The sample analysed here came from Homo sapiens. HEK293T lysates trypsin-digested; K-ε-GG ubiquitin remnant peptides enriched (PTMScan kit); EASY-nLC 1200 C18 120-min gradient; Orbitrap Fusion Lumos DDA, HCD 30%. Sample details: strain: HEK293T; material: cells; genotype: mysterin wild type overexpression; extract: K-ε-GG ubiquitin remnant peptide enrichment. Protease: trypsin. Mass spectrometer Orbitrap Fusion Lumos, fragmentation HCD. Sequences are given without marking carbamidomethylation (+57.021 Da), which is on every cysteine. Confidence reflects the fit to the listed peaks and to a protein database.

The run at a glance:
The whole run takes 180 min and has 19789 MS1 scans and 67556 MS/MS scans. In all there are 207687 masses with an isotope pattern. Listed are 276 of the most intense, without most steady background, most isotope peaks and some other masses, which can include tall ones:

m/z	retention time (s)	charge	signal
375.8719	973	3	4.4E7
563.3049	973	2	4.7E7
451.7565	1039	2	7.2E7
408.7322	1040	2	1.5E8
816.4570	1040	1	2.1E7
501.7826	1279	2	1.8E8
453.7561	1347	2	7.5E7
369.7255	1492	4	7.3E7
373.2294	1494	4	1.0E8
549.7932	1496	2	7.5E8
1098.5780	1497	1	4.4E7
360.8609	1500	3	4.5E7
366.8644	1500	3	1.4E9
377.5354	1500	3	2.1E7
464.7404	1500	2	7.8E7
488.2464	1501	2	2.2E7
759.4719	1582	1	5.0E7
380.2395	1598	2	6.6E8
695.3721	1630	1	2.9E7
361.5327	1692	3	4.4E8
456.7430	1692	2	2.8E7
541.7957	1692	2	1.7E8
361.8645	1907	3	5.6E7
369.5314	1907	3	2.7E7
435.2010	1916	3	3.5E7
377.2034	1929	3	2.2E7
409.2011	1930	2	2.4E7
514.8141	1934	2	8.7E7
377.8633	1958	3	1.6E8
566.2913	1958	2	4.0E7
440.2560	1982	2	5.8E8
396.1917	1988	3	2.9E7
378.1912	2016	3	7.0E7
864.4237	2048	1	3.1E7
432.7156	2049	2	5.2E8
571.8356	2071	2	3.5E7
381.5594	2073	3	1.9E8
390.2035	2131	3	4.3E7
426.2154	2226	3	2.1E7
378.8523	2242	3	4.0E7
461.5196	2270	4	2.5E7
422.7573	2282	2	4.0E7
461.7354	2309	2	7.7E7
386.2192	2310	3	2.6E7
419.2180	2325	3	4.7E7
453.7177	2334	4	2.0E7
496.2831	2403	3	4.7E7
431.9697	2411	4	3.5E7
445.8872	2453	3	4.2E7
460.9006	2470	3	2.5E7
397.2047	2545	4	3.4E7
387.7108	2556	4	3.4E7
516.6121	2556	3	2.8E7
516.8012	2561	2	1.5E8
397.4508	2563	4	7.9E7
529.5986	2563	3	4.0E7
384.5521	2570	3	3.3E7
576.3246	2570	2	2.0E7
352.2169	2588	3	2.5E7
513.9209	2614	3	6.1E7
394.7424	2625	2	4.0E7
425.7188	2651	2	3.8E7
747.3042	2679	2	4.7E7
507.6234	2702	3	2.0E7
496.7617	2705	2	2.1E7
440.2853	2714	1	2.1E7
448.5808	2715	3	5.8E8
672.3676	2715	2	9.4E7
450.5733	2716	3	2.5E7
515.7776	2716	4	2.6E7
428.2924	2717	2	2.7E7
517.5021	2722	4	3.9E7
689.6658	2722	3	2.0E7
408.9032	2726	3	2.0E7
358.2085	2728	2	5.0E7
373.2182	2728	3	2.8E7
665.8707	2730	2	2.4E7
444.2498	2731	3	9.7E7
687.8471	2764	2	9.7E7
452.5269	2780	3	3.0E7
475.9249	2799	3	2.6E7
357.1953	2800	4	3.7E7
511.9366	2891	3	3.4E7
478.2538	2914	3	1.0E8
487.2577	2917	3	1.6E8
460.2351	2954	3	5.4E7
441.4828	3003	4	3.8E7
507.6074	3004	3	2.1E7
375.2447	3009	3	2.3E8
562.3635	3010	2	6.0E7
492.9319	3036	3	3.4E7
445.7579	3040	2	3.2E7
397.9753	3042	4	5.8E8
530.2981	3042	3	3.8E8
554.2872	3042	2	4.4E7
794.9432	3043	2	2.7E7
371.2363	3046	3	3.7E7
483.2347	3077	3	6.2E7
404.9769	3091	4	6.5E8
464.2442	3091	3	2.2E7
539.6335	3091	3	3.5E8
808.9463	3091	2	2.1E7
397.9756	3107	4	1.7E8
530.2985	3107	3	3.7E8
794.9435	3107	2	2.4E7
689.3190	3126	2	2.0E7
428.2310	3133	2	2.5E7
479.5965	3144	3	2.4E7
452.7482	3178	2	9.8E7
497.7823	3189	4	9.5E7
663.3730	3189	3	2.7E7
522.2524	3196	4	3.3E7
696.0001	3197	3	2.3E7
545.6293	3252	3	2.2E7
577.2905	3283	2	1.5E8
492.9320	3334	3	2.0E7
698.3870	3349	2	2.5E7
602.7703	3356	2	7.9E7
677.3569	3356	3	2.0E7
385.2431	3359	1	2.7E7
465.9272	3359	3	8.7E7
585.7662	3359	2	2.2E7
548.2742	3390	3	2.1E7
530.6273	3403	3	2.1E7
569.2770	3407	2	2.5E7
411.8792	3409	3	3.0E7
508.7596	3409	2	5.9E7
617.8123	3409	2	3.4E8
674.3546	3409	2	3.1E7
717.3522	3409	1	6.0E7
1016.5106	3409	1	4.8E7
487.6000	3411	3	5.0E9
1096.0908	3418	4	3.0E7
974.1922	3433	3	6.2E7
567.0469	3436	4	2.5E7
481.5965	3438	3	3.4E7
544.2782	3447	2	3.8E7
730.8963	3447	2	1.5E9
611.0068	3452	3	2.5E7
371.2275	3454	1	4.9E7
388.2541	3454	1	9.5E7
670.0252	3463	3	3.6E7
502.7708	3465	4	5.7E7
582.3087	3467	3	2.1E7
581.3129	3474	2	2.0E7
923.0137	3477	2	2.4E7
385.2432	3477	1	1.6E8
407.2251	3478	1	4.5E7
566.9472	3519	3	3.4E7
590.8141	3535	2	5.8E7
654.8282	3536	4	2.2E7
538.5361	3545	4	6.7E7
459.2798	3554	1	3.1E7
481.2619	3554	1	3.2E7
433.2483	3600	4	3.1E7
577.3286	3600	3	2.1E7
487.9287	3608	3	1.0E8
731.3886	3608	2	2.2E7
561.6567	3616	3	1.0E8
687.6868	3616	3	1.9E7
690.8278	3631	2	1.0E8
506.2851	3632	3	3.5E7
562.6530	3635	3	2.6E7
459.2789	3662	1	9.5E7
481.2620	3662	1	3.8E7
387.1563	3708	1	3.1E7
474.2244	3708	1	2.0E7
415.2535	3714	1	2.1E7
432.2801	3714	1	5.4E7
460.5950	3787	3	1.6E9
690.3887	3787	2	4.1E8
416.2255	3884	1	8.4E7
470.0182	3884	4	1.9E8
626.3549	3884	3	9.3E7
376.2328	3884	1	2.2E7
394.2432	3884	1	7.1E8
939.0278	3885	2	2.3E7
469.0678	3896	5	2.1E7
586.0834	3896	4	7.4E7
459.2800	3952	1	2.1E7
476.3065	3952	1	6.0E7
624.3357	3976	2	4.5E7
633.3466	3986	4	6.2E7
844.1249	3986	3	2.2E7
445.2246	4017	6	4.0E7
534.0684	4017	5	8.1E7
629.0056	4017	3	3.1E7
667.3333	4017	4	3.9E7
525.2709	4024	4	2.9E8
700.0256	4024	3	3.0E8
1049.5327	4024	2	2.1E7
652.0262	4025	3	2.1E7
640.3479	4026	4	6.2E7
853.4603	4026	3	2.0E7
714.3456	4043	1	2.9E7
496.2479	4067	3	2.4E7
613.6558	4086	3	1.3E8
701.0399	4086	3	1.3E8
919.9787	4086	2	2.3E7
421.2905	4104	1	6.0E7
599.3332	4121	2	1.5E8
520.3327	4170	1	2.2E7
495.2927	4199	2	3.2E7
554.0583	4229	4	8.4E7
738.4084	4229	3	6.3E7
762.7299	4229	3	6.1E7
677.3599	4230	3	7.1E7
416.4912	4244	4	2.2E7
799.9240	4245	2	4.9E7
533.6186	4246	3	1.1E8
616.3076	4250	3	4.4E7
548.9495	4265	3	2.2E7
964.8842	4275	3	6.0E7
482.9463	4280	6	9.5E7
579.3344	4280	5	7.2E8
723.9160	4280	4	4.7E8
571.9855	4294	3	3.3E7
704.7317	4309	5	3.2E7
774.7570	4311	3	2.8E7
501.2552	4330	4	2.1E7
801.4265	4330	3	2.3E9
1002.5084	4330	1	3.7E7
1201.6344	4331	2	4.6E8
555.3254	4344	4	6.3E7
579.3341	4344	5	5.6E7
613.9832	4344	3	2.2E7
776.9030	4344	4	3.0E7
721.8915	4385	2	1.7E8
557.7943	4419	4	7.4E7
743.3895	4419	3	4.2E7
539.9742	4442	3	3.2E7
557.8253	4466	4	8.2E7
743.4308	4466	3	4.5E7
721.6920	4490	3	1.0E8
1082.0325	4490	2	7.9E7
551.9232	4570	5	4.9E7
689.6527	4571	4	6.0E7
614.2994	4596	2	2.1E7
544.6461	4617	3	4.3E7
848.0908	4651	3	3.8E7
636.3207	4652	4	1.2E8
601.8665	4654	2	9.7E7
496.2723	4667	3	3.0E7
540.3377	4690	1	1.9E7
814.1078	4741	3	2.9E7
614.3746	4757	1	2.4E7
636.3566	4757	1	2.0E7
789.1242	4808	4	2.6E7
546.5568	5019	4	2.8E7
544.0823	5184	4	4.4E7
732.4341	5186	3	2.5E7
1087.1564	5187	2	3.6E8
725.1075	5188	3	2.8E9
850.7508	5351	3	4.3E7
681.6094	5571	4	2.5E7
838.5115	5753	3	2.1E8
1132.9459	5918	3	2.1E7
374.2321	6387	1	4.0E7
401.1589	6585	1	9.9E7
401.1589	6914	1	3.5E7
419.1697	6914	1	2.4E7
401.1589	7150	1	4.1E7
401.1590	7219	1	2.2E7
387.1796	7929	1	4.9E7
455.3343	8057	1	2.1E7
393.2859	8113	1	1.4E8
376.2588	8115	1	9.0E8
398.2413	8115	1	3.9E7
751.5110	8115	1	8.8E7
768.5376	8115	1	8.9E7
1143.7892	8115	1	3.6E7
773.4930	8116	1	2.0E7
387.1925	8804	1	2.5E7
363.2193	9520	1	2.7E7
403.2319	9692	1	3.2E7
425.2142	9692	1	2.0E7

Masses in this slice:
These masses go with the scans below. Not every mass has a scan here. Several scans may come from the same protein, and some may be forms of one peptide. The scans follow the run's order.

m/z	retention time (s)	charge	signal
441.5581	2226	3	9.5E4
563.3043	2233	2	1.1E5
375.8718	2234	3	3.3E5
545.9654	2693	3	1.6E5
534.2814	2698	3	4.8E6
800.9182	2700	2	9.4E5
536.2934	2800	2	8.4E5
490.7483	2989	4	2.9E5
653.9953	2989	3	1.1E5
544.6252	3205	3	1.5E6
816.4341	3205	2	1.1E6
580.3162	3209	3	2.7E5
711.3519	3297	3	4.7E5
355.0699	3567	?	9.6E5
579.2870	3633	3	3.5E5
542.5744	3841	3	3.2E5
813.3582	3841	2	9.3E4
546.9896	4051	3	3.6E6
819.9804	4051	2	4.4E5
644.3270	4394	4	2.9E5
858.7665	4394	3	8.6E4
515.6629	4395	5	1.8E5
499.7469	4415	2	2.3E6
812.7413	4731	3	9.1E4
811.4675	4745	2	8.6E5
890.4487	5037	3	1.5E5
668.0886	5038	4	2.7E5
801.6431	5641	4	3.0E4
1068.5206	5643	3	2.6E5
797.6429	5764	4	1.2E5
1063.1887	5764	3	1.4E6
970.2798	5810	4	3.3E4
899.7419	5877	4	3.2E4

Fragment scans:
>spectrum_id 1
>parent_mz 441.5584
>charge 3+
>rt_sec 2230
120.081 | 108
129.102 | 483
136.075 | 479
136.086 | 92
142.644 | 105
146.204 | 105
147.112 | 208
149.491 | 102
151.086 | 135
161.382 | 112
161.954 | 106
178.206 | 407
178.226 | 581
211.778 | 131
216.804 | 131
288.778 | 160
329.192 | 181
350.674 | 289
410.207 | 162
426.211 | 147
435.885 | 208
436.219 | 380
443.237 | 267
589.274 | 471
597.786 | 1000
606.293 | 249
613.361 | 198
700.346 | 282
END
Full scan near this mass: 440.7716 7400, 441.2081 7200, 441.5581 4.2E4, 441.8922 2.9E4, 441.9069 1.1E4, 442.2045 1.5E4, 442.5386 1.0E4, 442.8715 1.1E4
Annotated peaks:
* 136.075 = imm(Y)
* 329.192 = y3
* 350.674 = b6-NH3^2+
* 426.211 = y4-NH3
* 435.885 = prec-NH3^3+
* 443.237 = y4
* 589.274 = y5-NH3
* 597.786 = y10^2+
* 606.293 = y5
* 700.346 = b6-NH3
Rank 1: KGRPYDYNGPR (confidence 90%)
From: Protein disulfide-isomerase A4 (PDIA4, P13667)

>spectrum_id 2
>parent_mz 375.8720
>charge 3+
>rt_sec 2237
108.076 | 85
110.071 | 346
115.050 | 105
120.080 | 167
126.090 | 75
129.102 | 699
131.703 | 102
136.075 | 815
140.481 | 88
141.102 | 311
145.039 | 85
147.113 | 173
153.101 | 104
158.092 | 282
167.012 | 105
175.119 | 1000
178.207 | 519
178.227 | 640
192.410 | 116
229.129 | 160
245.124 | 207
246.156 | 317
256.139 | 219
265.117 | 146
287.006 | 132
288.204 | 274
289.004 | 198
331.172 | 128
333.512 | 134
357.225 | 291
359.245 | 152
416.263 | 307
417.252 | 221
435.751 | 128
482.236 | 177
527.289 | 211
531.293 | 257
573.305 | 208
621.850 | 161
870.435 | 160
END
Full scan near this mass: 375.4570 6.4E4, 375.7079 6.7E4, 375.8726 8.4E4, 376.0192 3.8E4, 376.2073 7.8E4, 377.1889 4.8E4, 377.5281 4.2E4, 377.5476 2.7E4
Annotated peaks:
* 158.092 = y1-NH3
* 175.119 = y1
* 288.204 = y2
* 417.252 = y3
* 482.236 = b4
* 531.293 = y4
Rank 1: [Gln->pyro-Glu]-QGAK[GG]INEIR (confidence 99%)
From: Poly(rC)-binding protein 2 (PCBP2, Q15366)

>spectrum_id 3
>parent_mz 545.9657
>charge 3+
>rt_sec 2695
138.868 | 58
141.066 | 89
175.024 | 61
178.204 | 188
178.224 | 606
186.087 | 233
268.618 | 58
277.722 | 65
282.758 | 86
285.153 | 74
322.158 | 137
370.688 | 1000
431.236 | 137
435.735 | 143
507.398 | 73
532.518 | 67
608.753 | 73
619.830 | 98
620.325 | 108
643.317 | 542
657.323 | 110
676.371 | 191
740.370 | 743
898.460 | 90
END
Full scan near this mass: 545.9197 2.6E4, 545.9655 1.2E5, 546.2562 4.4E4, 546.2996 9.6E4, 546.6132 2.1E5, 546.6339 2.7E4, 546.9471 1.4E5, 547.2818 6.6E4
Annotated peaks:
* 186.087 = b2
* 285.153 = b3
* 619.830 = y9^2+
* 676.371 = y10^2+
Rank 1: ANVINKQEHDIIK[GG] (confidence 50%); alternatively ANVINK[GG]QEHDIIK (confidence 40%)
Too few site-determining ions to place the modification firmly.
From: Baculoviral IAP repeat-containing protein 2 (BIRC2, Q13490)

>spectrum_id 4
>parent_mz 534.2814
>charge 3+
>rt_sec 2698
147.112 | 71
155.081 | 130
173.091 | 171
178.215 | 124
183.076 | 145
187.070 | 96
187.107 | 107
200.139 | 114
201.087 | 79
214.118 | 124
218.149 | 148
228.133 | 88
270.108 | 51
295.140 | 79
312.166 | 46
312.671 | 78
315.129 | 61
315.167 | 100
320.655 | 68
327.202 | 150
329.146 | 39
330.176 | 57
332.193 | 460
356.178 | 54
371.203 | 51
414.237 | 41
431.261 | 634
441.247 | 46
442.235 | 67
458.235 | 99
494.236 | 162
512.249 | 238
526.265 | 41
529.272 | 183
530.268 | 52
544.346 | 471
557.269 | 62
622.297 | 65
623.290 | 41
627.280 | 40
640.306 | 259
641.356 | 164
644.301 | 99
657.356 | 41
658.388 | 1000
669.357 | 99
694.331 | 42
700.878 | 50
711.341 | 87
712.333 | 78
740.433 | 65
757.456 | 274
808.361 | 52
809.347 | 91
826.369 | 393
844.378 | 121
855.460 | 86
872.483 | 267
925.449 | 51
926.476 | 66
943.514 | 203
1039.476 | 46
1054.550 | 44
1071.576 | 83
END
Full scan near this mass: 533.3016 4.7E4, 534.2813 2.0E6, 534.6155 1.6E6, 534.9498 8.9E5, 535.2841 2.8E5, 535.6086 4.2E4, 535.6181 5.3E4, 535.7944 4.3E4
Annotated peaks:
* 147.112 = y1
* 173.091 = a2
* 183.076 = b2-H2O
* 187.070 = int. AD
* 200.139 = y2-H2O
* 201.087 = b2
* 214.118 = int. VN
* 218.149 = y2
* 228.133 = int. NL
* 270.108 = b3-H2O
* 312.166 = int. SK[GG]-H2O
* 315.129 = int. QAD
* 315.167 = y3-NH3
* 320.655 = b5-H2O^2+
* 327.202 = int. VNL
* 329.146 = int. DVN
* 330.176 = int. SK[GG]
* 332.193 = y3
* 356.178 = b6-H2O^2+
* 371.203 = int. K[GG]Q
* 414.237 = y4-NH3
* 431.261 = y4
* 441.247 = int. NLVN
* 458.235 = int. SK[GG]Q
* 512.249 = b4-H2O
* 529.272 = int. ASK[GG]Q
* 544.346 = y5
* 557.269 = int. K[GG]QAD
* 640.306 = b5-H2O
* 641.356 = y6-NH3
* 657.356 = y11^2+
* 658.388 = y6
* 700.878 = y12^2+
* 711.341 = b6-H2O
* 712.333 = b6-NH3
* 740.433 = y7-NH3
* 757.456 = y7
* 826.369 = b7-H2O
* 844.378 = b7
* 855.460 = y8-NH3
* 872.483 = y8
* 943.514 = y9
* 1039.476 = b9-H2O
* 1054.550 = y10-NH3
* 1071.576 = y10
Rank 1: EASK[GG]QADVNLVNAK (confidence 99%)
From: D-3-phosphoglycerate dehydrogenase (PHGDH, O43175)

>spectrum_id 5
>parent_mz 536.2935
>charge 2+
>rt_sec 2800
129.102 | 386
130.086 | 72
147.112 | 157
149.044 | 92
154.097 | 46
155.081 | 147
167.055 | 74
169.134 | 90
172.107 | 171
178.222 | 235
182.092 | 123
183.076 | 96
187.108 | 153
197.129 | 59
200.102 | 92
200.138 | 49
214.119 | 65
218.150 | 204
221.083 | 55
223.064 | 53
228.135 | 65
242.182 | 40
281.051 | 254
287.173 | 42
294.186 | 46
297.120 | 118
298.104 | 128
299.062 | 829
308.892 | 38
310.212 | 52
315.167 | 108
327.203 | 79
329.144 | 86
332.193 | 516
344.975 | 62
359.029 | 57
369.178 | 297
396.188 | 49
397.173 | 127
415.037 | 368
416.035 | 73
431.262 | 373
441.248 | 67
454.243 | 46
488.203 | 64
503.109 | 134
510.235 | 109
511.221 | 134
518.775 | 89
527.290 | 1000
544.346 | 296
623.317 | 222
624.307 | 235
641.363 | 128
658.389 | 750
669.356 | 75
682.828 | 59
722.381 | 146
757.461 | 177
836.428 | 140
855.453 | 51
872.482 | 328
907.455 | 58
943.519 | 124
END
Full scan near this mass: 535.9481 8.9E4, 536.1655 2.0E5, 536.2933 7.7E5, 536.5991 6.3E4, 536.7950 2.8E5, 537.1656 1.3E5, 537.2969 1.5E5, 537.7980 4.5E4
Against scan 4, this peptide measures about 529.25 Da lighter. Shared peaks include that scan's y2, y3, y4, y5, y6, y7, y8 and y9.
Annotated peaks:
* 129.102 = y1-H2O
* 130.086 = y1-NH3
* 147.112 = y1
* 172.107 = a2
* 182.092 = b2-H2O
* 183.076 = b2-NH3
* 200.102 = b2
* 200.138 = y2-H2O
* 214.119 = int. VN
* 218.150 = y2
* 228.135 = int. NL
* 297.120 = b3-H2O
* 298.104 = b3-NH3
* 315.167 = y3-NH3
* 327.203 = int. VNL
* 329.144 = int. DVN
* 332.193 = y3
* 396.188 = b4-H2O
* 397.173 = b4-NH3
* 431.262 = y4
* 441.248 = int. NLVN
* 510.235 = b5-H2O
* 511.221 = b5-NH3
* 527.290 = prec-H2O^2+
* 544.346 = y5
* 623.317 = b6-H2O
* 624.307 = b6-NH3
* 641.363 = y6-NH3
* 658.389 = y6
* 722.381 = b7-H2O
* 757.461 = y7
* 836.428 = b8-H2O
* 855.453 = y8-NH3
* 872.482 = y8
* 907.455 = b9-H2O
* 943.519 = y9
Rank 1: QADVNLVNAK (confidence 99%)
From: D-3-phosphoglycerate dehydrogenase (PHGDH, O43175)

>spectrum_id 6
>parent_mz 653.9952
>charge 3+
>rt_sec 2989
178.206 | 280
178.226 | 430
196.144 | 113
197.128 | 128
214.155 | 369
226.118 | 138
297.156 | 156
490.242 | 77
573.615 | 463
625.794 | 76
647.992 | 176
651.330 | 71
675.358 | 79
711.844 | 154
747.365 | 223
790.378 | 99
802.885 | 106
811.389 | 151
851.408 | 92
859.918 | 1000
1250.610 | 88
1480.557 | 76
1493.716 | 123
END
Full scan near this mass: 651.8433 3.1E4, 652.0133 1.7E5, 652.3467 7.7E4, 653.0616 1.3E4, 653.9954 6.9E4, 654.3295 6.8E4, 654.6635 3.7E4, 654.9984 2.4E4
Annotated peaks:
* 214.155 = a2
* 226.118 = int. PQ
* 297.156 = int. PQA
* 490.242 = y3
* 573.615 = y14^3+
* 625.794 = y9^2+
* 647.992 = prec-H2O^3+
* 675.358 = y5
* 711.844 = y11^2+
* 747.365 = y12^2+
* 790.378 = y6
* 802.885 = y13-NH3^2+
* 811.389 = y13^2+
* 851.408 = y14-NH3^2+
* 859.918 = y14^2+
* 1250.610 = y9
* 1493.716 = y12
Rank 1: QIPQATASMK[GG]DGKWER (confidence 98%)
From: D-3-phosphoglycerate dehydrogenase (PHGDH, O43175)

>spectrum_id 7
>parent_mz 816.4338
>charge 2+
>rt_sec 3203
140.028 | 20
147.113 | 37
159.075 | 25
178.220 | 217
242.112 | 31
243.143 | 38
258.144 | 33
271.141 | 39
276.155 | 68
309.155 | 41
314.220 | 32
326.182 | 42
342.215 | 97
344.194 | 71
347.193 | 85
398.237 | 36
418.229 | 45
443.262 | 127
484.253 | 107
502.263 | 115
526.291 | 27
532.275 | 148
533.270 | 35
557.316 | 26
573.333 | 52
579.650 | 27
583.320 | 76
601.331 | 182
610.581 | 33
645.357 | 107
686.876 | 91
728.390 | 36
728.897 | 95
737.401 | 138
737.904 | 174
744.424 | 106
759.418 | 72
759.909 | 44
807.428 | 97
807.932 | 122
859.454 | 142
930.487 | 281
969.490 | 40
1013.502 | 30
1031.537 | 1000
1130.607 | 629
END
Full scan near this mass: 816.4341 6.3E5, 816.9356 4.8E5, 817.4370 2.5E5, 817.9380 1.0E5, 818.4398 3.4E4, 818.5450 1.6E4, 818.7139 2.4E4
Annotated peaks:
* 147.113 = y1
* 159.075 = b2
* 242.112 = b3-H2O
* 258.144 = y2-H2O
* 276.155 = y2
* 314.220 = int. K[GG]V-CO
* 326.182 = int. TK[GG]-H2O
* 342.215 = int. K[GG]V
* 344.194 = int. TK[GG]
* 347.193 = y3
* 398.237 = int. VINA
* 418.229 = y4
* 443.262 = int. TK[GG]V
* 484.253 = b4-H2O
* 502.263 = b4
* 532.275 = y5
* 573.333 = a5
* 583.320 = b5-H2O
* 601.331 = b5
* 645.357 = y6
* 686.876 = y12^2+
* 728.390 = y13-H2O^2+
* 737.401 = y13^2+
* 737.904 = y13^2+ isotope
* 744.424 = y7
* 807.428 = prec-H2O^2+
* 807.932 = prec-H2O^2+ isotope
* 859.454 = y8
* 930.487 = y9
* 1031.537 = y10
* 1130.607 = y11
Rank 1: SATK[GG]VTADVINAAEK (confidence 99%)
From: D-3-phosphoglycerate dehydrogenase (PHGDH, O43175)

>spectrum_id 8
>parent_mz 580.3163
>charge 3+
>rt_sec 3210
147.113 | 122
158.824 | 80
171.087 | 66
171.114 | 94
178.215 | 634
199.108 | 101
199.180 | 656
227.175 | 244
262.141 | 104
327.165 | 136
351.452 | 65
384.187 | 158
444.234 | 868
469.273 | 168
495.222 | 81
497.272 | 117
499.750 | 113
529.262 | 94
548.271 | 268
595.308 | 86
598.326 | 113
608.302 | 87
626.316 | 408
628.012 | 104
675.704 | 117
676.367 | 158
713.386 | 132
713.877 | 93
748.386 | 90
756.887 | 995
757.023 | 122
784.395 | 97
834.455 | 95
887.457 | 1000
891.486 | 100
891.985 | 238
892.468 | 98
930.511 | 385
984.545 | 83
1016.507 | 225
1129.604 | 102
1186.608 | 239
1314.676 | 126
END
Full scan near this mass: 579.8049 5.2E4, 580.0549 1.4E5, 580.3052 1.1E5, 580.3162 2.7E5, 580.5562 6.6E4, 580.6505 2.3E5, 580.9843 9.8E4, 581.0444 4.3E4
Annotated peaks:
* 147.113 = y1
* 171.114 = int. GL
* 199.108 = int. PT
* 199.180 = a2
* 227.175 = b2
* 262.141 = y2
* 327.165 = int. PTGA
* 384.187 = int. PTGAG
* 444.234 = y7^2+
* 497.272 = int. PTGAGL
* 499.750 = y8-H2O^2+
* 548.271 = y5
* 748.386 = y14-NH3^2+
* 756.887 = y14^2+
* 887.457 = y7
* 1016.507 = y8
* 1129.604 = y9
* 1186.608 = y10
* 1314.676 = y12
Rank 1: LLPTGAGLEPK[GG]SAQDK (confidence 99%)
From: Anion exchange protein 2 (SLC4A2, P04920)

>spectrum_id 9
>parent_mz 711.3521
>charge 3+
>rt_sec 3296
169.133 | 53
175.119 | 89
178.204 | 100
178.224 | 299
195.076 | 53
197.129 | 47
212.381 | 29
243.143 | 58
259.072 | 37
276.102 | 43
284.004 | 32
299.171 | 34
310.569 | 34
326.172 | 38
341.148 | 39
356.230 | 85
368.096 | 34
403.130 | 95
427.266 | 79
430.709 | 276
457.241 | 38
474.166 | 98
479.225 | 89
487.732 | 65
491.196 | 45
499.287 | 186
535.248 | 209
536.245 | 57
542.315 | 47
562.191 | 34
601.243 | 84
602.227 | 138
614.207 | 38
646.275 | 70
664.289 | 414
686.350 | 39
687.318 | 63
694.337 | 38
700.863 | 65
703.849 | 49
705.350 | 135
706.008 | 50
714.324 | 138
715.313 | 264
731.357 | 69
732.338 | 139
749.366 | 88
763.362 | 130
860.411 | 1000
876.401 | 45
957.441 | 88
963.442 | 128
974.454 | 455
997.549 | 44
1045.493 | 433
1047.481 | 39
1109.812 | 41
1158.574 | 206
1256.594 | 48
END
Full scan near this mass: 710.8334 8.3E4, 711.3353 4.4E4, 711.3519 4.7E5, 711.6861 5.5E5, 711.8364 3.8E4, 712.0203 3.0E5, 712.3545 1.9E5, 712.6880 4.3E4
Annotated peaks:
* 169.133 = int. PV-CO
* 175.119 = y1
* 197.129 = int. PV
* 259.072 = b2-NH3
* 276.102 = b2
* 299.171 = int. IAN
* 326.172 = int. PVE
* 356.230 = int. IK[GG]
* 403.130 = b4-NH3
* 427.266 = int. K[GG]IA
* 430.709 = y8^2+
* 474.166 = b5-NH3
* 479.225 = b8-NH3^2+
* 487.732 = b8^2+
* 491.196 = b5
* 535.248 = y5
* 601.243 = b6-H2O
* 602.227 = b6-NH3
* 646.275 = y6-H2O
* 664.289 = y6
* 700.863 = y12^2+
* 705.350 = prec-H2O^3+
* 714.324 = b7-H2O
* 715.313 = b7-NH3
* 732.338 = b7
* 763.362 = y7
* 860.411 = y8
* 957.441 = b8-NH3
* 1045.493 = y10
Rank 1: QM[Oxidation]SGAQIK[GG]IANPVEGSTDR (confidence 99%)
From: Poly(rC)-binding protein 2 (PCBP2, Q15366)

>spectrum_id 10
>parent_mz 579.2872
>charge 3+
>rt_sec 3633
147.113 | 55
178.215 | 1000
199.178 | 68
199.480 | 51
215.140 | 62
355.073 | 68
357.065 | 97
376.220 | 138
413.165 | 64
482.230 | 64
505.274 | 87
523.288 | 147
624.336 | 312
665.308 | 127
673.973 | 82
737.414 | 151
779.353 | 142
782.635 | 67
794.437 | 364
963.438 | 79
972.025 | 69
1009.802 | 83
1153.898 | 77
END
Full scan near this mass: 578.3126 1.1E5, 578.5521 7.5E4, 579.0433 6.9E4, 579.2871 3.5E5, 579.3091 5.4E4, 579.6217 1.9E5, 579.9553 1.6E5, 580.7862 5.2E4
Annotated peaks:
* 147.113 = y1
* 215.140 = int. LT
* 376.220 = y3
* 505.274 = b3
* 523.288 = y4
* 624.336 = y5
* 665.308 = b4
* 737.414 = y6
* 779.353 = b5
* 794.437 = y7
Rank 1: YK[GG]VCNYGLTFTQK (confidence 99%)
From: Non-selective voltage-gated ion channel VDAC3 (VDAC3, Q9Y277)

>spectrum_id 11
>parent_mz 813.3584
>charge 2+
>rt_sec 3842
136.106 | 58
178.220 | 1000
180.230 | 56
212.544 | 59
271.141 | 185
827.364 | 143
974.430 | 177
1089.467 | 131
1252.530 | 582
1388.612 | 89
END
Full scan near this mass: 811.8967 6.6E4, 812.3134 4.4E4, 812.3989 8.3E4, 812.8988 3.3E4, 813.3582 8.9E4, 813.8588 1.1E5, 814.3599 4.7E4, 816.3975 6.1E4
Annotated peaks:
* 827.364 = y6
* 974.430 = y7
* 1089.467 = y8
* 1252.530 = y9
Rank 1: MK[GG]YDFSCELYR (confidence 90%)
From: Baculoviral IAP repeat-containing protein 2 (BIRC2, Q13490)

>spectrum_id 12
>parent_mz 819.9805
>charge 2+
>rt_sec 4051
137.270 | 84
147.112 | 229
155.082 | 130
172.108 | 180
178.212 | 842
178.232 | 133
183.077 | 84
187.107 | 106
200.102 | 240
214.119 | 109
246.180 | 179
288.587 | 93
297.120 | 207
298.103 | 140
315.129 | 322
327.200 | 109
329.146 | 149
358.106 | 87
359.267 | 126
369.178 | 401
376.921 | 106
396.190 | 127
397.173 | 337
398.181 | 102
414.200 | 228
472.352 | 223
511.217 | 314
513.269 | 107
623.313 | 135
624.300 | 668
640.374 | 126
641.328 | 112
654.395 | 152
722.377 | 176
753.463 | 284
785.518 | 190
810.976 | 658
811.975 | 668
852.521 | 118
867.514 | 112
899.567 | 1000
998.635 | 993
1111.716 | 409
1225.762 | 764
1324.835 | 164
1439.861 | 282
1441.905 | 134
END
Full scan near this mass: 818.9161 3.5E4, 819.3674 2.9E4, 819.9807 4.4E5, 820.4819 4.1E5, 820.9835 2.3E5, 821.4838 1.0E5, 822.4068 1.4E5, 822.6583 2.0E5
Against scan 5, this peptide measures about 567.37 Da heavier. The peaks in common include scan 5's b2 and y1. Moved by the same mass: that scan's y2 to 785.518 (y6 here), y3 to 899.567 (y7 here), y4 to 998.635 (y8 here), y5 to 1111.716 (y9 here), y6 to 1225.762 (y10 here).
Annotated peaks:
* 147.112 = y1
* 172.108 = a2
* 183.077 = b2-NH3
* 200.102 = b2
* 214.119 = int. VN
* 246.180 = y2
* 297.120 = b3-H2O
* 298.103 = b3-NH3
* 315.129 = b3
* 327.200 = int. VNL
* 329.146 = int. DVN
* 359.267 = y3
* 396.190 = b4-H2O
* 397.173 = b4-NH3
* 414.200 = b4
* 472.352 = y4
* 511.217 = b5-NH3
* 623.313 = b6-H2O
* 624.300 = b6-NH3
* 641.328 = b6
* 654.395 = y11-NH3^2+
* 722.377 = b7-H2O
* 785.518 = y6
* 810.976 = prec-H2O^2+
* 899.567 = y7
* 998.635 = y8
* 1111.716 = y9
* 1225.762 = y10
* 1324.835 = y11
* 1439.861 = y12
Rank 1: QADVNLVNAK[GG]LLVK (confidence 99%)
From: D-3-phosphoglycerate dehydrogenase (PHGDH, O43175)

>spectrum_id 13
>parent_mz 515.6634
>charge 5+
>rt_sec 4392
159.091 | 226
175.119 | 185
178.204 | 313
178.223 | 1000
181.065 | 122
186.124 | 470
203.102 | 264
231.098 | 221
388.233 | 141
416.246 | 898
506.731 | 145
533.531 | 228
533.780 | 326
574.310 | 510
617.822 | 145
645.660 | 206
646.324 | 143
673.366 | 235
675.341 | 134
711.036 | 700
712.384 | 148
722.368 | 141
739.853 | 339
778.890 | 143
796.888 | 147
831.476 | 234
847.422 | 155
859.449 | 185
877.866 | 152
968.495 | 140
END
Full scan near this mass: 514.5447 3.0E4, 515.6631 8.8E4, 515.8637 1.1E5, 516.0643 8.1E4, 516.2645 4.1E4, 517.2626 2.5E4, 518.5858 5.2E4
Annotated peaks:
* 159.091 = imm(W)
* 175.119 = y1
* 186.124 = a2
* 388.233 = y3
* 574.310 = y4
* 645.660 = y14^3+
* 673.366 = y5
* 675.341 = y10^2+
* 711.036 = y16^3+
* 739.853 = y11^2+
* 859.449 = y6
Rank 1: NVTEPVK[GG]TLEEHSHWVWNVR (confidence 90%)
From: EARP and GARP complex-interacting protein 1 (EIPR1, Q53HC9)

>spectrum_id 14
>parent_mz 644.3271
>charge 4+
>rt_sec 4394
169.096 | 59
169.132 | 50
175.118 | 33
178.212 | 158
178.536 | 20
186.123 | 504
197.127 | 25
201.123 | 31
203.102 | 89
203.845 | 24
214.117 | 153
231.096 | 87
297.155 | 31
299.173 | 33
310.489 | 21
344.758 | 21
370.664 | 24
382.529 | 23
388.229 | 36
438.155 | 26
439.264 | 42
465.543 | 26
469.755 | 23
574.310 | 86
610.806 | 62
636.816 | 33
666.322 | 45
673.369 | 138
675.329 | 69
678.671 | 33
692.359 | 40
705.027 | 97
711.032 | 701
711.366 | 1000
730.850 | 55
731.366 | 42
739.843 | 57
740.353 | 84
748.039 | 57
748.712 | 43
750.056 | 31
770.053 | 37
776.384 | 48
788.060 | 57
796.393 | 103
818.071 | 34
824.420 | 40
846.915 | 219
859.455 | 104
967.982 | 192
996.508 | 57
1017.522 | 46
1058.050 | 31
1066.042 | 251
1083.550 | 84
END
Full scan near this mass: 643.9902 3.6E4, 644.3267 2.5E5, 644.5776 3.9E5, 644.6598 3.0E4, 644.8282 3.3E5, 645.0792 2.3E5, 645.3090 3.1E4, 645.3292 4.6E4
Same neutral mass as scan 13, at another charge and at about the same time. Shared peaks include that scan's y1, y3, y4, y5, y6, y10^2+, y11^2+ and y16^3+.
Annotated peaks:
* 169.132 = int. PV-CO
* 175.118 = y1
* 186.123 = a2
* 197.127 = int. PV
* 201.123 = int. VT
* 203.102 = int. TE-CO
* 214.117 = b2
* 231.096 = int. TE
* 297.155 = b3-H2O
* 388.229 = y3
* 439.264 = int. PVK[GG]
* 574.310 = y4
* 610.806 = y9^2+
* 666.322 = y10-H2O^2+
* 673.369 = y5
* 675.329 = y10^2+
* 678.671 = y15^3+
* 711.032 = y16^3+
* 711.366 = y16^3+ isotope
* 730.850 = y11-H2O^2+
* 739.843 = y11^2+
* 796.393 = y12^2+
* 846.915 = y13^2+
* 859.455 = y6
* 967.982 = y14^2+
* 996.508 = y7
* 1017.522 = y15^2+
* 1066.042 = y16^2+
* 1083.550 = y8
Rank 1: NVTEPVK[GG]TLEEHSHWVWNVR (confidence 99%)
From: EARP and GARP complex-interacting protein 1 (EIPR1, Q53HC9)

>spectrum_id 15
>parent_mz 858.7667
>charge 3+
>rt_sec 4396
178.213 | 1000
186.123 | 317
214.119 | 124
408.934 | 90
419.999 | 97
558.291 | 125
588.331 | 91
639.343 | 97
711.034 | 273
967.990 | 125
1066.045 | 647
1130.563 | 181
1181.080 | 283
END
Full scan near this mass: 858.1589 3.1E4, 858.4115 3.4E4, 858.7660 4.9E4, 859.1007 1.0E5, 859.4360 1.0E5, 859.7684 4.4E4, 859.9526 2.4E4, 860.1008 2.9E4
Same neutral mass as scan 14, at another charge and at about the same time. The peaks in common include scan 14's b2, y14^2+ and y16^2+.
Annotated peaks:
* 186.123 = a2
* 214.119 = b2
* 967.990 = y14^2+
* 1066.045 = y16^2+
* 1130.563 = y17^2+
* 1181.080 = y18^2+
Rank 1: NVTEPVK[GG]TLEEHSHWVWNVR (confidence 60%)
From: EARP and GARP complex-interacting protein 1 (EIPR1, Q53HC9), if the peptide is right

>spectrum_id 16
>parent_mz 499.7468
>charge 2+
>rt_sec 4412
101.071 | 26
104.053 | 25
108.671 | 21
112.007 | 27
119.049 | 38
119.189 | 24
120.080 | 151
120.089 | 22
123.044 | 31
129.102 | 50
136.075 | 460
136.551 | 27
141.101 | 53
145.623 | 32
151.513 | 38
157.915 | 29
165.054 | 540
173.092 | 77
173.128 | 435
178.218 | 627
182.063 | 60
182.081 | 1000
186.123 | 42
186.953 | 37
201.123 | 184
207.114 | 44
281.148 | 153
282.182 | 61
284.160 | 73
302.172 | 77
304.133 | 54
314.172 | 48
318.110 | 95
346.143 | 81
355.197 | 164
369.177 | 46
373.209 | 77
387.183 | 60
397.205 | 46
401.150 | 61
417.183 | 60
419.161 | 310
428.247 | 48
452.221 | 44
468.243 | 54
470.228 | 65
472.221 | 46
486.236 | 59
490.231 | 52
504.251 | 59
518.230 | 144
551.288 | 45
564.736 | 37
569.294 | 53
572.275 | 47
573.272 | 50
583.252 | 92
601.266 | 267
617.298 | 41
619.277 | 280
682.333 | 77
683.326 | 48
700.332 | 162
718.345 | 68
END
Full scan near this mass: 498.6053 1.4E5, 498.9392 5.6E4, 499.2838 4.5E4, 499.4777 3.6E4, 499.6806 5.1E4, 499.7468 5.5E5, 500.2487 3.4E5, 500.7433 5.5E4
Annotated peaks: none made
Rank 1: unknown

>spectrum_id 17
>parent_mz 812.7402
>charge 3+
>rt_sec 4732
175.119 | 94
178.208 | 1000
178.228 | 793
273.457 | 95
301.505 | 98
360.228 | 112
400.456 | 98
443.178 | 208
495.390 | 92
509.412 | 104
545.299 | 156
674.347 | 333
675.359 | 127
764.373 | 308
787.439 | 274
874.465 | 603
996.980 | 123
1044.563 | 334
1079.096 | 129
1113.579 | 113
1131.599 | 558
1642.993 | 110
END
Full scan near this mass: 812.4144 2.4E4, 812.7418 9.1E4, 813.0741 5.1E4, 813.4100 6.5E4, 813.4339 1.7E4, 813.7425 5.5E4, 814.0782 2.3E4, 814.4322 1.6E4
Annotated peaks:
* 175.119 = y1
* 443.178 = int. PTED
* 545.299 = y4
* 674.347 = y5
* 764.373 = b5
* 787.439 = y6
* 874.465 = y7
* 1044.563 = y9
* 1113.579 = y10-H2O
* 1131.599 = y10
Rank 1: NMK[GG]YIPTEDVSGLSLEEQLR (confidence 90%)
From: Baculoviral IAP repeat-containing protein 2 (BIRC2, Q13490)

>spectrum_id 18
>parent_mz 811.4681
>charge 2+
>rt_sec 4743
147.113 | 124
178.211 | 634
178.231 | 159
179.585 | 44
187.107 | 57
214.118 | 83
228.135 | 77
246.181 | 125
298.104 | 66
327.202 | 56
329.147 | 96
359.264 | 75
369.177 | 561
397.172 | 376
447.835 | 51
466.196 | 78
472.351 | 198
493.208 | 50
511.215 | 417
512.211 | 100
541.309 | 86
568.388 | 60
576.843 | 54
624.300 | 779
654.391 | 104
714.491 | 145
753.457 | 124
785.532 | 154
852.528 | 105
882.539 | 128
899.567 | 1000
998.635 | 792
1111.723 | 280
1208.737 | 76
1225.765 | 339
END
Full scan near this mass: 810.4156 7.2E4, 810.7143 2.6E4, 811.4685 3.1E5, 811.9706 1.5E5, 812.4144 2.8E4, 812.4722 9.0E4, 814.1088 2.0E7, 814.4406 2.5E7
Relative to scan 12, this peptide measures about 17.02 Da lighter. The peaks in common include scan 12's y2, y3, y4, y6, y7, y8, y9 and y10. Moved by the same mass: that scan's b3 to 298.104, b4 to 397.172, b6 to 624.300.
Annotated peaks:
* 147.113 = y1
* 214.118 = int. VN
* 228.135 = int. NL
* 246.181 = y2
* 298.104 = b3
* 327.202 = int. VNL
* 329.147 = int. DVN
* 359.264 = y3
* 369.177 = a4
* 397.172 = b4
* 472.351 = y4
* 493.208 = b5-H2O
* 511.215 = b5
* 541.309 = int. NAK[GG]L
* 624.300 = b6
* 714.491 = y5
* 785.532 = y6
* 882.539 = y7-NH3
* 899.567 = y7
* 998.635 = y8
* 1111.723 = y9
* 1208.737 = y10-NH3
* 1225.765 = y10
Rank 1: [Gln->pyro-Glu]-QADVNLVNAK[GG]LLVK (confidence 99%)
From: D-3-phosphoglycerate dehydrogenase (PHGDH, O43175)

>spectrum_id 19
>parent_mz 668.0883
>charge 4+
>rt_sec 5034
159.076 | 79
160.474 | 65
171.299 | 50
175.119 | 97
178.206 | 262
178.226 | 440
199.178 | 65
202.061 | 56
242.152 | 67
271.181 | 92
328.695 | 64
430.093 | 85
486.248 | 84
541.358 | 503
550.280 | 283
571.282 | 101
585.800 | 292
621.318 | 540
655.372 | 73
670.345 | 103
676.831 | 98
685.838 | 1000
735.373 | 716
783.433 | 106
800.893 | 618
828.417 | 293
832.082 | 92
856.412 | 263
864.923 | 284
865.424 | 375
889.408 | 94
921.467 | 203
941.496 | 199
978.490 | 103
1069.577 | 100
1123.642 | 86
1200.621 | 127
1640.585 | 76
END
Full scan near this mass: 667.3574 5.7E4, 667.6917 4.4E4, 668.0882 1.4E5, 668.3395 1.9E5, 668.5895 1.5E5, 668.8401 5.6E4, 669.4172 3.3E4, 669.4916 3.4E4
Annotated peaks:
* 159.076 = b2
* 175.119 = y1
* 242.152 = int. LQ
* 271.181 = y4^2+
* 328.695 = y5^2+
* 486.248 = y8^2+
* 541.358 = y4
* 550.280 = y10^2+
* 585.800 = y11^2+
* 621.318 = y12^2+
* 676.831 = y13-H2O^2+
* 685.838 = y13^2+
* 735.373 = y14^2+
* 800.893 = y15^2+
* 828.417 = b7
* 856.412 = y16-NH3^2+
* 864.923 = y16^2+
* 865.424 = y16^2+ isotope
* 921.467 = y17^2+
* 941.496 = b8
* 1069.577 = b9
* 1200.621 = b10
Rank 1: SAQDK[GG]ALLQMVEAAGAAEDDPLRR (confidence 99%)
From: Anion exchange protein 2 (SLC4A2, P04920)

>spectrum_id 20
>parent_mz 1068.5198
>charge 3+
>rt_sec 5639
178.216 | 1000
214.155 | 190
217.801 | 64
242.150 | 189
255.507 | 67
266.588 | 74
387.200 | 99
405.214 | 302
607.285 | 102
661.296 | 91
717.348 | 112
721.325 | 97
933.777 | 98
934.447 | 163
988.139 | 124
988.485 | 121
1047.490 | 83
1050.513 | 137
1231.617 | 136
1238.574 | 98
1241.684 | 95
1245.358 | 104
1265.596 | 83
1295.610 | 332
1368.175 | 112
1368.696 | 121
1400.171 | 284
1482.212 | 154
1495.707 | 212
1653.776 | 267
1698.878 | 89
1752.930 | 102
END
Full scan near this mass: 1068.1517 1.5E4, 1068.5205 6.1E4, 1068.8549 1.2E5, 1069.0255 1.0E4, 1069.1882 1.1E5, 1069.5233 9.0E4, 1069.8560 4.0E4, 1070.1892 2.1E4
Annotated peaks:
* 214.155 = a2
* 242.150 = b2
* 387.200 = b3-H2O
* 405.214 = b3
* 607.285 = y5
* 721.325 = y6
* 933.777 = y25^3+
* 988.139 = y26^3+
* 1050.513 = y8
* 1238.574 = y10
* 1295.610 = y11
* 1368.175 = y25-CH4SO^2+
* 1400.171 = y25^2+
* 1495.707 = y13
* 1653.776 = y15
Rank 1: QLYPSCSFIQNLVSASLGSTSK[GG]NTSPM[Oxidation]R (confidence 90%)
From: Baculoviral IAP repeat-containing protein 2 (BIRC2, Q13490)

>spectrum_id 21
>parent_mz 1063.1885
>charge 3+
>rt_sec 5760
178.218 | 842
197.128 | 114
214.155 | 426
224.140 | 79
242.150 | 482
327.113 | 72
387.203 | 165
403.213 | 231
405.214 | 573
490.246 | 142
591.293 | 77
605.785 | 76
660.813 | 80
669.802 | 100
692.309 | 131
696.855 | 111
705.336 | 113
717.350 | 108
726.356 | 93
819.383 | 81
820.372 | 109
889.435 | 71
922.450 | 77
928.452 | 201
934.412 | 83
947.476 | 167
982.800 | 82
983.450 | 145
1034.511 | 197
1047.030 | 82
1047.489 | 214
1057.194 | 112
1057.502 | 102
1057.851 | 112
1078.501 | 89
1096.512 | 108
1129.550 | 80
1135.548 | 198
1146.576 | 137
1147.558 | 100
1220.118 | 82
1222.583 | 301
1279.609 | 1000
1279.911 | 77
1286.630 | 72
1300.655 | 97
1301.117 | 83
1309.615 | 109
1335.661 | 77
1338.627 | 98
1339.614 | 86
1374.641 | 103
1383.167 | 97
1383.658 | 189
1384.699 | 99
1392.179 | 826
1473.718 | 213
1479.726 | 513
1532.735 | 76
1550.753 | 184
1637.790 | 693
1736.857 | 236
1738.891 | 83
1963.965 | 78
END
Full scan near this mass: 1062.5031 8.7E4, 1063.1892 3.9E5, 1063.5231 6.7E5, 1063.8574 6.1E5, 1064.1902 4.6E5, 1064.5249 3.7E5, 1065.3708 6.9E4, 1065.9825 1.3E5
Relative to scan 20, the neutral mass is about 15.99 Da lighter. The peaks in common include scan 20's b2 and b3. Shifted by that mass: scan 20's y5 to 591.293, y6 to 705.336, y8 to 1034.511, y10 to 1222.583, y11 to 1279.609.
Annotated peaks:
* 214.155 = a2
* 224.140 = b2-H2O
* 242.150 = b2
* 387.203 = b3-H2O
* 403.213 = y3
* 405.214 = b3
* 490.246 = y4
* 591.293 = y5
* 692.309 = int. PSCSFI
* 696.855 = y12^2+
* 705.336 = y6
* 928.452 = y25^3+
* 947.476 = y7
* 1034.511 = y8
* 1057.194 = prec-H2O^3+
* 1057.502 = prec-NH3^3+
* 1078.501 = b9-H2O
* 1096.512 = b9
* 1135.548 = y9
* 1220.118 = y22^2+
* 1222.583 = y10
* 1279.609 = y11
* 1338.627 = b11
* 1383.167 = y25-H2O^2+
* 1383.658 = y25-NH3^2+
* 1392.179 = y25^2+
* 1473.718 = y26^2+
* 1479.726 = y13
* 1532.735 = b13-H2O
* 1550.753 = b13
* 1637.790 = b14
* 1736.857 = y16
* 1963.965 = y18
Rank 1: QLYPSCSFIQNLVSASLGSTSK[GG]NTSPMR (confidence 99%)
From: Baculoviral IAP repeat-containing protein 2 (BIRC2, Q13490)

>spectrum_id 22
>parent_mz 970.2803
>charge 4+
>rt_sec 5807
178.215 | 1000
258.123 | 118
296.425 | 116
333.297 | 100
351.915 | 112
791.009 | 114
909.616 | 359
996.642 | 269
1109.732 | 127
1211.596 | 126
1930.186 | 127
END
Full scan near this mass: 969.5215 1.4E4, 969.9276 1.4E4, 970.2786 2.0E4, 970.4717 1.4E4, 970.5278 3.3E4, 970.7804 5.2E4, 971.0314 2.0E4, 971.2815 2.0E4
Annotated peaks:
* 258.123 = b2
* 909.616 = y9
* 996.642 = y10
* 1109.732 = y11
* 1211.596 = b11
Rank 1: AWAGSPK[GG]GTIQVITQGTSLK[GG]NAGNCLSPAVIVGLLK (confidence 30%)
From: D-3-phosphoglycerate dehydrogenase (PHGDH, O43175), if the peptide is right

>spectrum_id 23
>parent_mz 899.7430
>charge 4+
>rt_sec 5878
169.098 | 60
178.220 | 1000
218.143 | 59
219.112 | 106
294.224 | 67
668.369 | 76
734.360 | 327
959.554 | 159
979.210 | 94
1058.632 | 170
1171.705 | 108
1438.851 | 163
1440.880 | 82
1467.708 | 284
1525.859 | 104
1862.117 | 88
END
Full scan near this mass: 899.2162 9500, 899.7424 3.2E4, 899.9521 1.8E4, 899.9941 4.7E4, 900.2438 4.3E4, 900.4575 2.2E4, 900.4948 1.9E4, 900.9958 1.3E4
Annotated peaks: none made
Rank 1: unidentified

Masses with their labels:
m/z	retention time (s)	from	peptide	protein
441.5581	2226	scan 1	KGRPYDYNGPR	PDIA4
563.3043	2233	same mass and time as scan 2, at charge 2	[Gln->pyro-Glu]-QGAK[GG]INEIR	PCBP2
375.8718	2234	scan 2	[Gln->pyro-Glu]-QGAK[GG]INEIR	PCBP2
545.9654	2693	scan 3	ANVINKQEHDIIK[GG] (site uncertain)	BIRC2
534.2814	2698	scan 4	EASK[GG]QADVNLVNAK	PHGDH
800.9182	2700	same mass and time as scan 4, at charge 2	EASK[GG]QADVNLVNAK	PHGDH
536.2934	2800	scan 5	QADVNLVNAK	PHGDH
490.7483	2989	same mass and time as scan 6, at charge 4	QIPQATASMK[GG]DGKWER	PHGDH
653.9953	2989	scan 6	QIPQATASMK[GG]DGKWER	PHGDH
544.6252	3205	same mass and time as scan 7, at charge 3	SATK[GG]VTADVINAAEK	PHGDH
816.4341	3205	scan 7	SATK[GG]VTADVINAAEK	PHGDH
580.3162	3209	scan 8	LLPTGAGLEPK[GG]SAQDK	SLC4A2
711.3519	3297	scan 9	QM[Oxidation]SGAQIK[GG]IANPVEGSTDR	PCBP2
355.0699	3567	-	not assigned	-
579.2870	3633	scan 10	YK[GG]VCNYGLTFTQK	VDAC3
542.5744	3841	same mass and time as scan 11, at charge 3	MK[GG]YDFSCELYR	BIRC2
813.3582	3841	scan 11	MK[GG]YDFSCELYR	BIRC2
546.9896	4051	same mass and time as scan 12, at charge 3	QADVNLVNAK[GG]LLVK	PHGDH
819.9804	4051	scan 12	QADVNLVNAK[GG]LLVK	PHGDH
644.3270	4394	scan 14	NVTEPVK[GG]TLEEHSHWVWNVR	EIPR1
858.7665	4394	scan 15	NVTEPVK[GG]TLEEHSHWVWNVR (uncertain)	EIPR1, if the peptide is right
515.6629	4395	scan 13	NVTEPVK[GG]TLEEHSHWVWNVR	EIPR1
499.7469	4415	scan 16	not assigned	-
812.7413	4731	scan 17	NMK[GG]YIPTEDVSGLSLEEQLR	BIRC2
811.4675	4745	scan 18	[Gln->pyro-Glu]-QADVNLVNAK[GG]LLVK	PHGDH
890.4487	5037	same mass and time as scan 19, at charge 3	SAQDK[GG]ALLQMVEAAGAAEDDPLRR	SLC4A2
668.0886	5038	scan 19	SAQDK[GG]ALLQMVEAAGAAEDDPLRR	SLC4A2
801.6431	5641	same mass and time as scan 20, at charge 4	QLYPSCSFIQNLVSASLGSTSK[GG]NTSPM[Oxidation]R	BIRC2
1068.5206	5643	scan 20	QLYPSCSFIQNLVSASLGSTSK[GG]NTSPM[Oxidation]R	BIRC2
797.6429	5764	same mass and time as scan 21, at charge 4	QLYPSCSFIQNLVSASLGSTSK[GG]NTSPMR	BIRC2
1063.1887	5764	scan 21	QLYPSCSFIQNLVSASLGSTSK[GG]NTSPMR	BIRC2
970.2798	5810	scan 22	AWAGSPK[GG]GTIQVITQGTSLK[GG]NAGNCLSPAVIVGLLK (only a guess)	PHGDH, if the peptide is right
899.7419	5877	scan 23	not assigned	-

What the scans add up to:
- Scans 2 and 9: 2 peptides of Poly(rC)-binding protein 2 (PCBP2, Q15366). These scans cover residues 306-333 of its 365 residues.
- Scans 3, 11, 17, 20 and 21: 4 peptides of Baculoviral IAP repeat-containing protein 2 (BIRC2, Q13490). These scans cover residues 39-49, 105-132, 485-497 and 544-563 of its 618 residues.
- Scans 4, 5, 6, 7, 12 and 18: 5 peptides of D-3-phosphoglycerate dehydrogenase (PHGDH, O43175). These scans cover residues 55-69, 120-135 and 381-398 of its 533 residues. Scan 22 may belong here too.
- Scans 8 and 19: 2 peptides of Anion exchange protein 2 (SLC4A2, P04920). These scans cover residues 643-677 of its 1241 residues.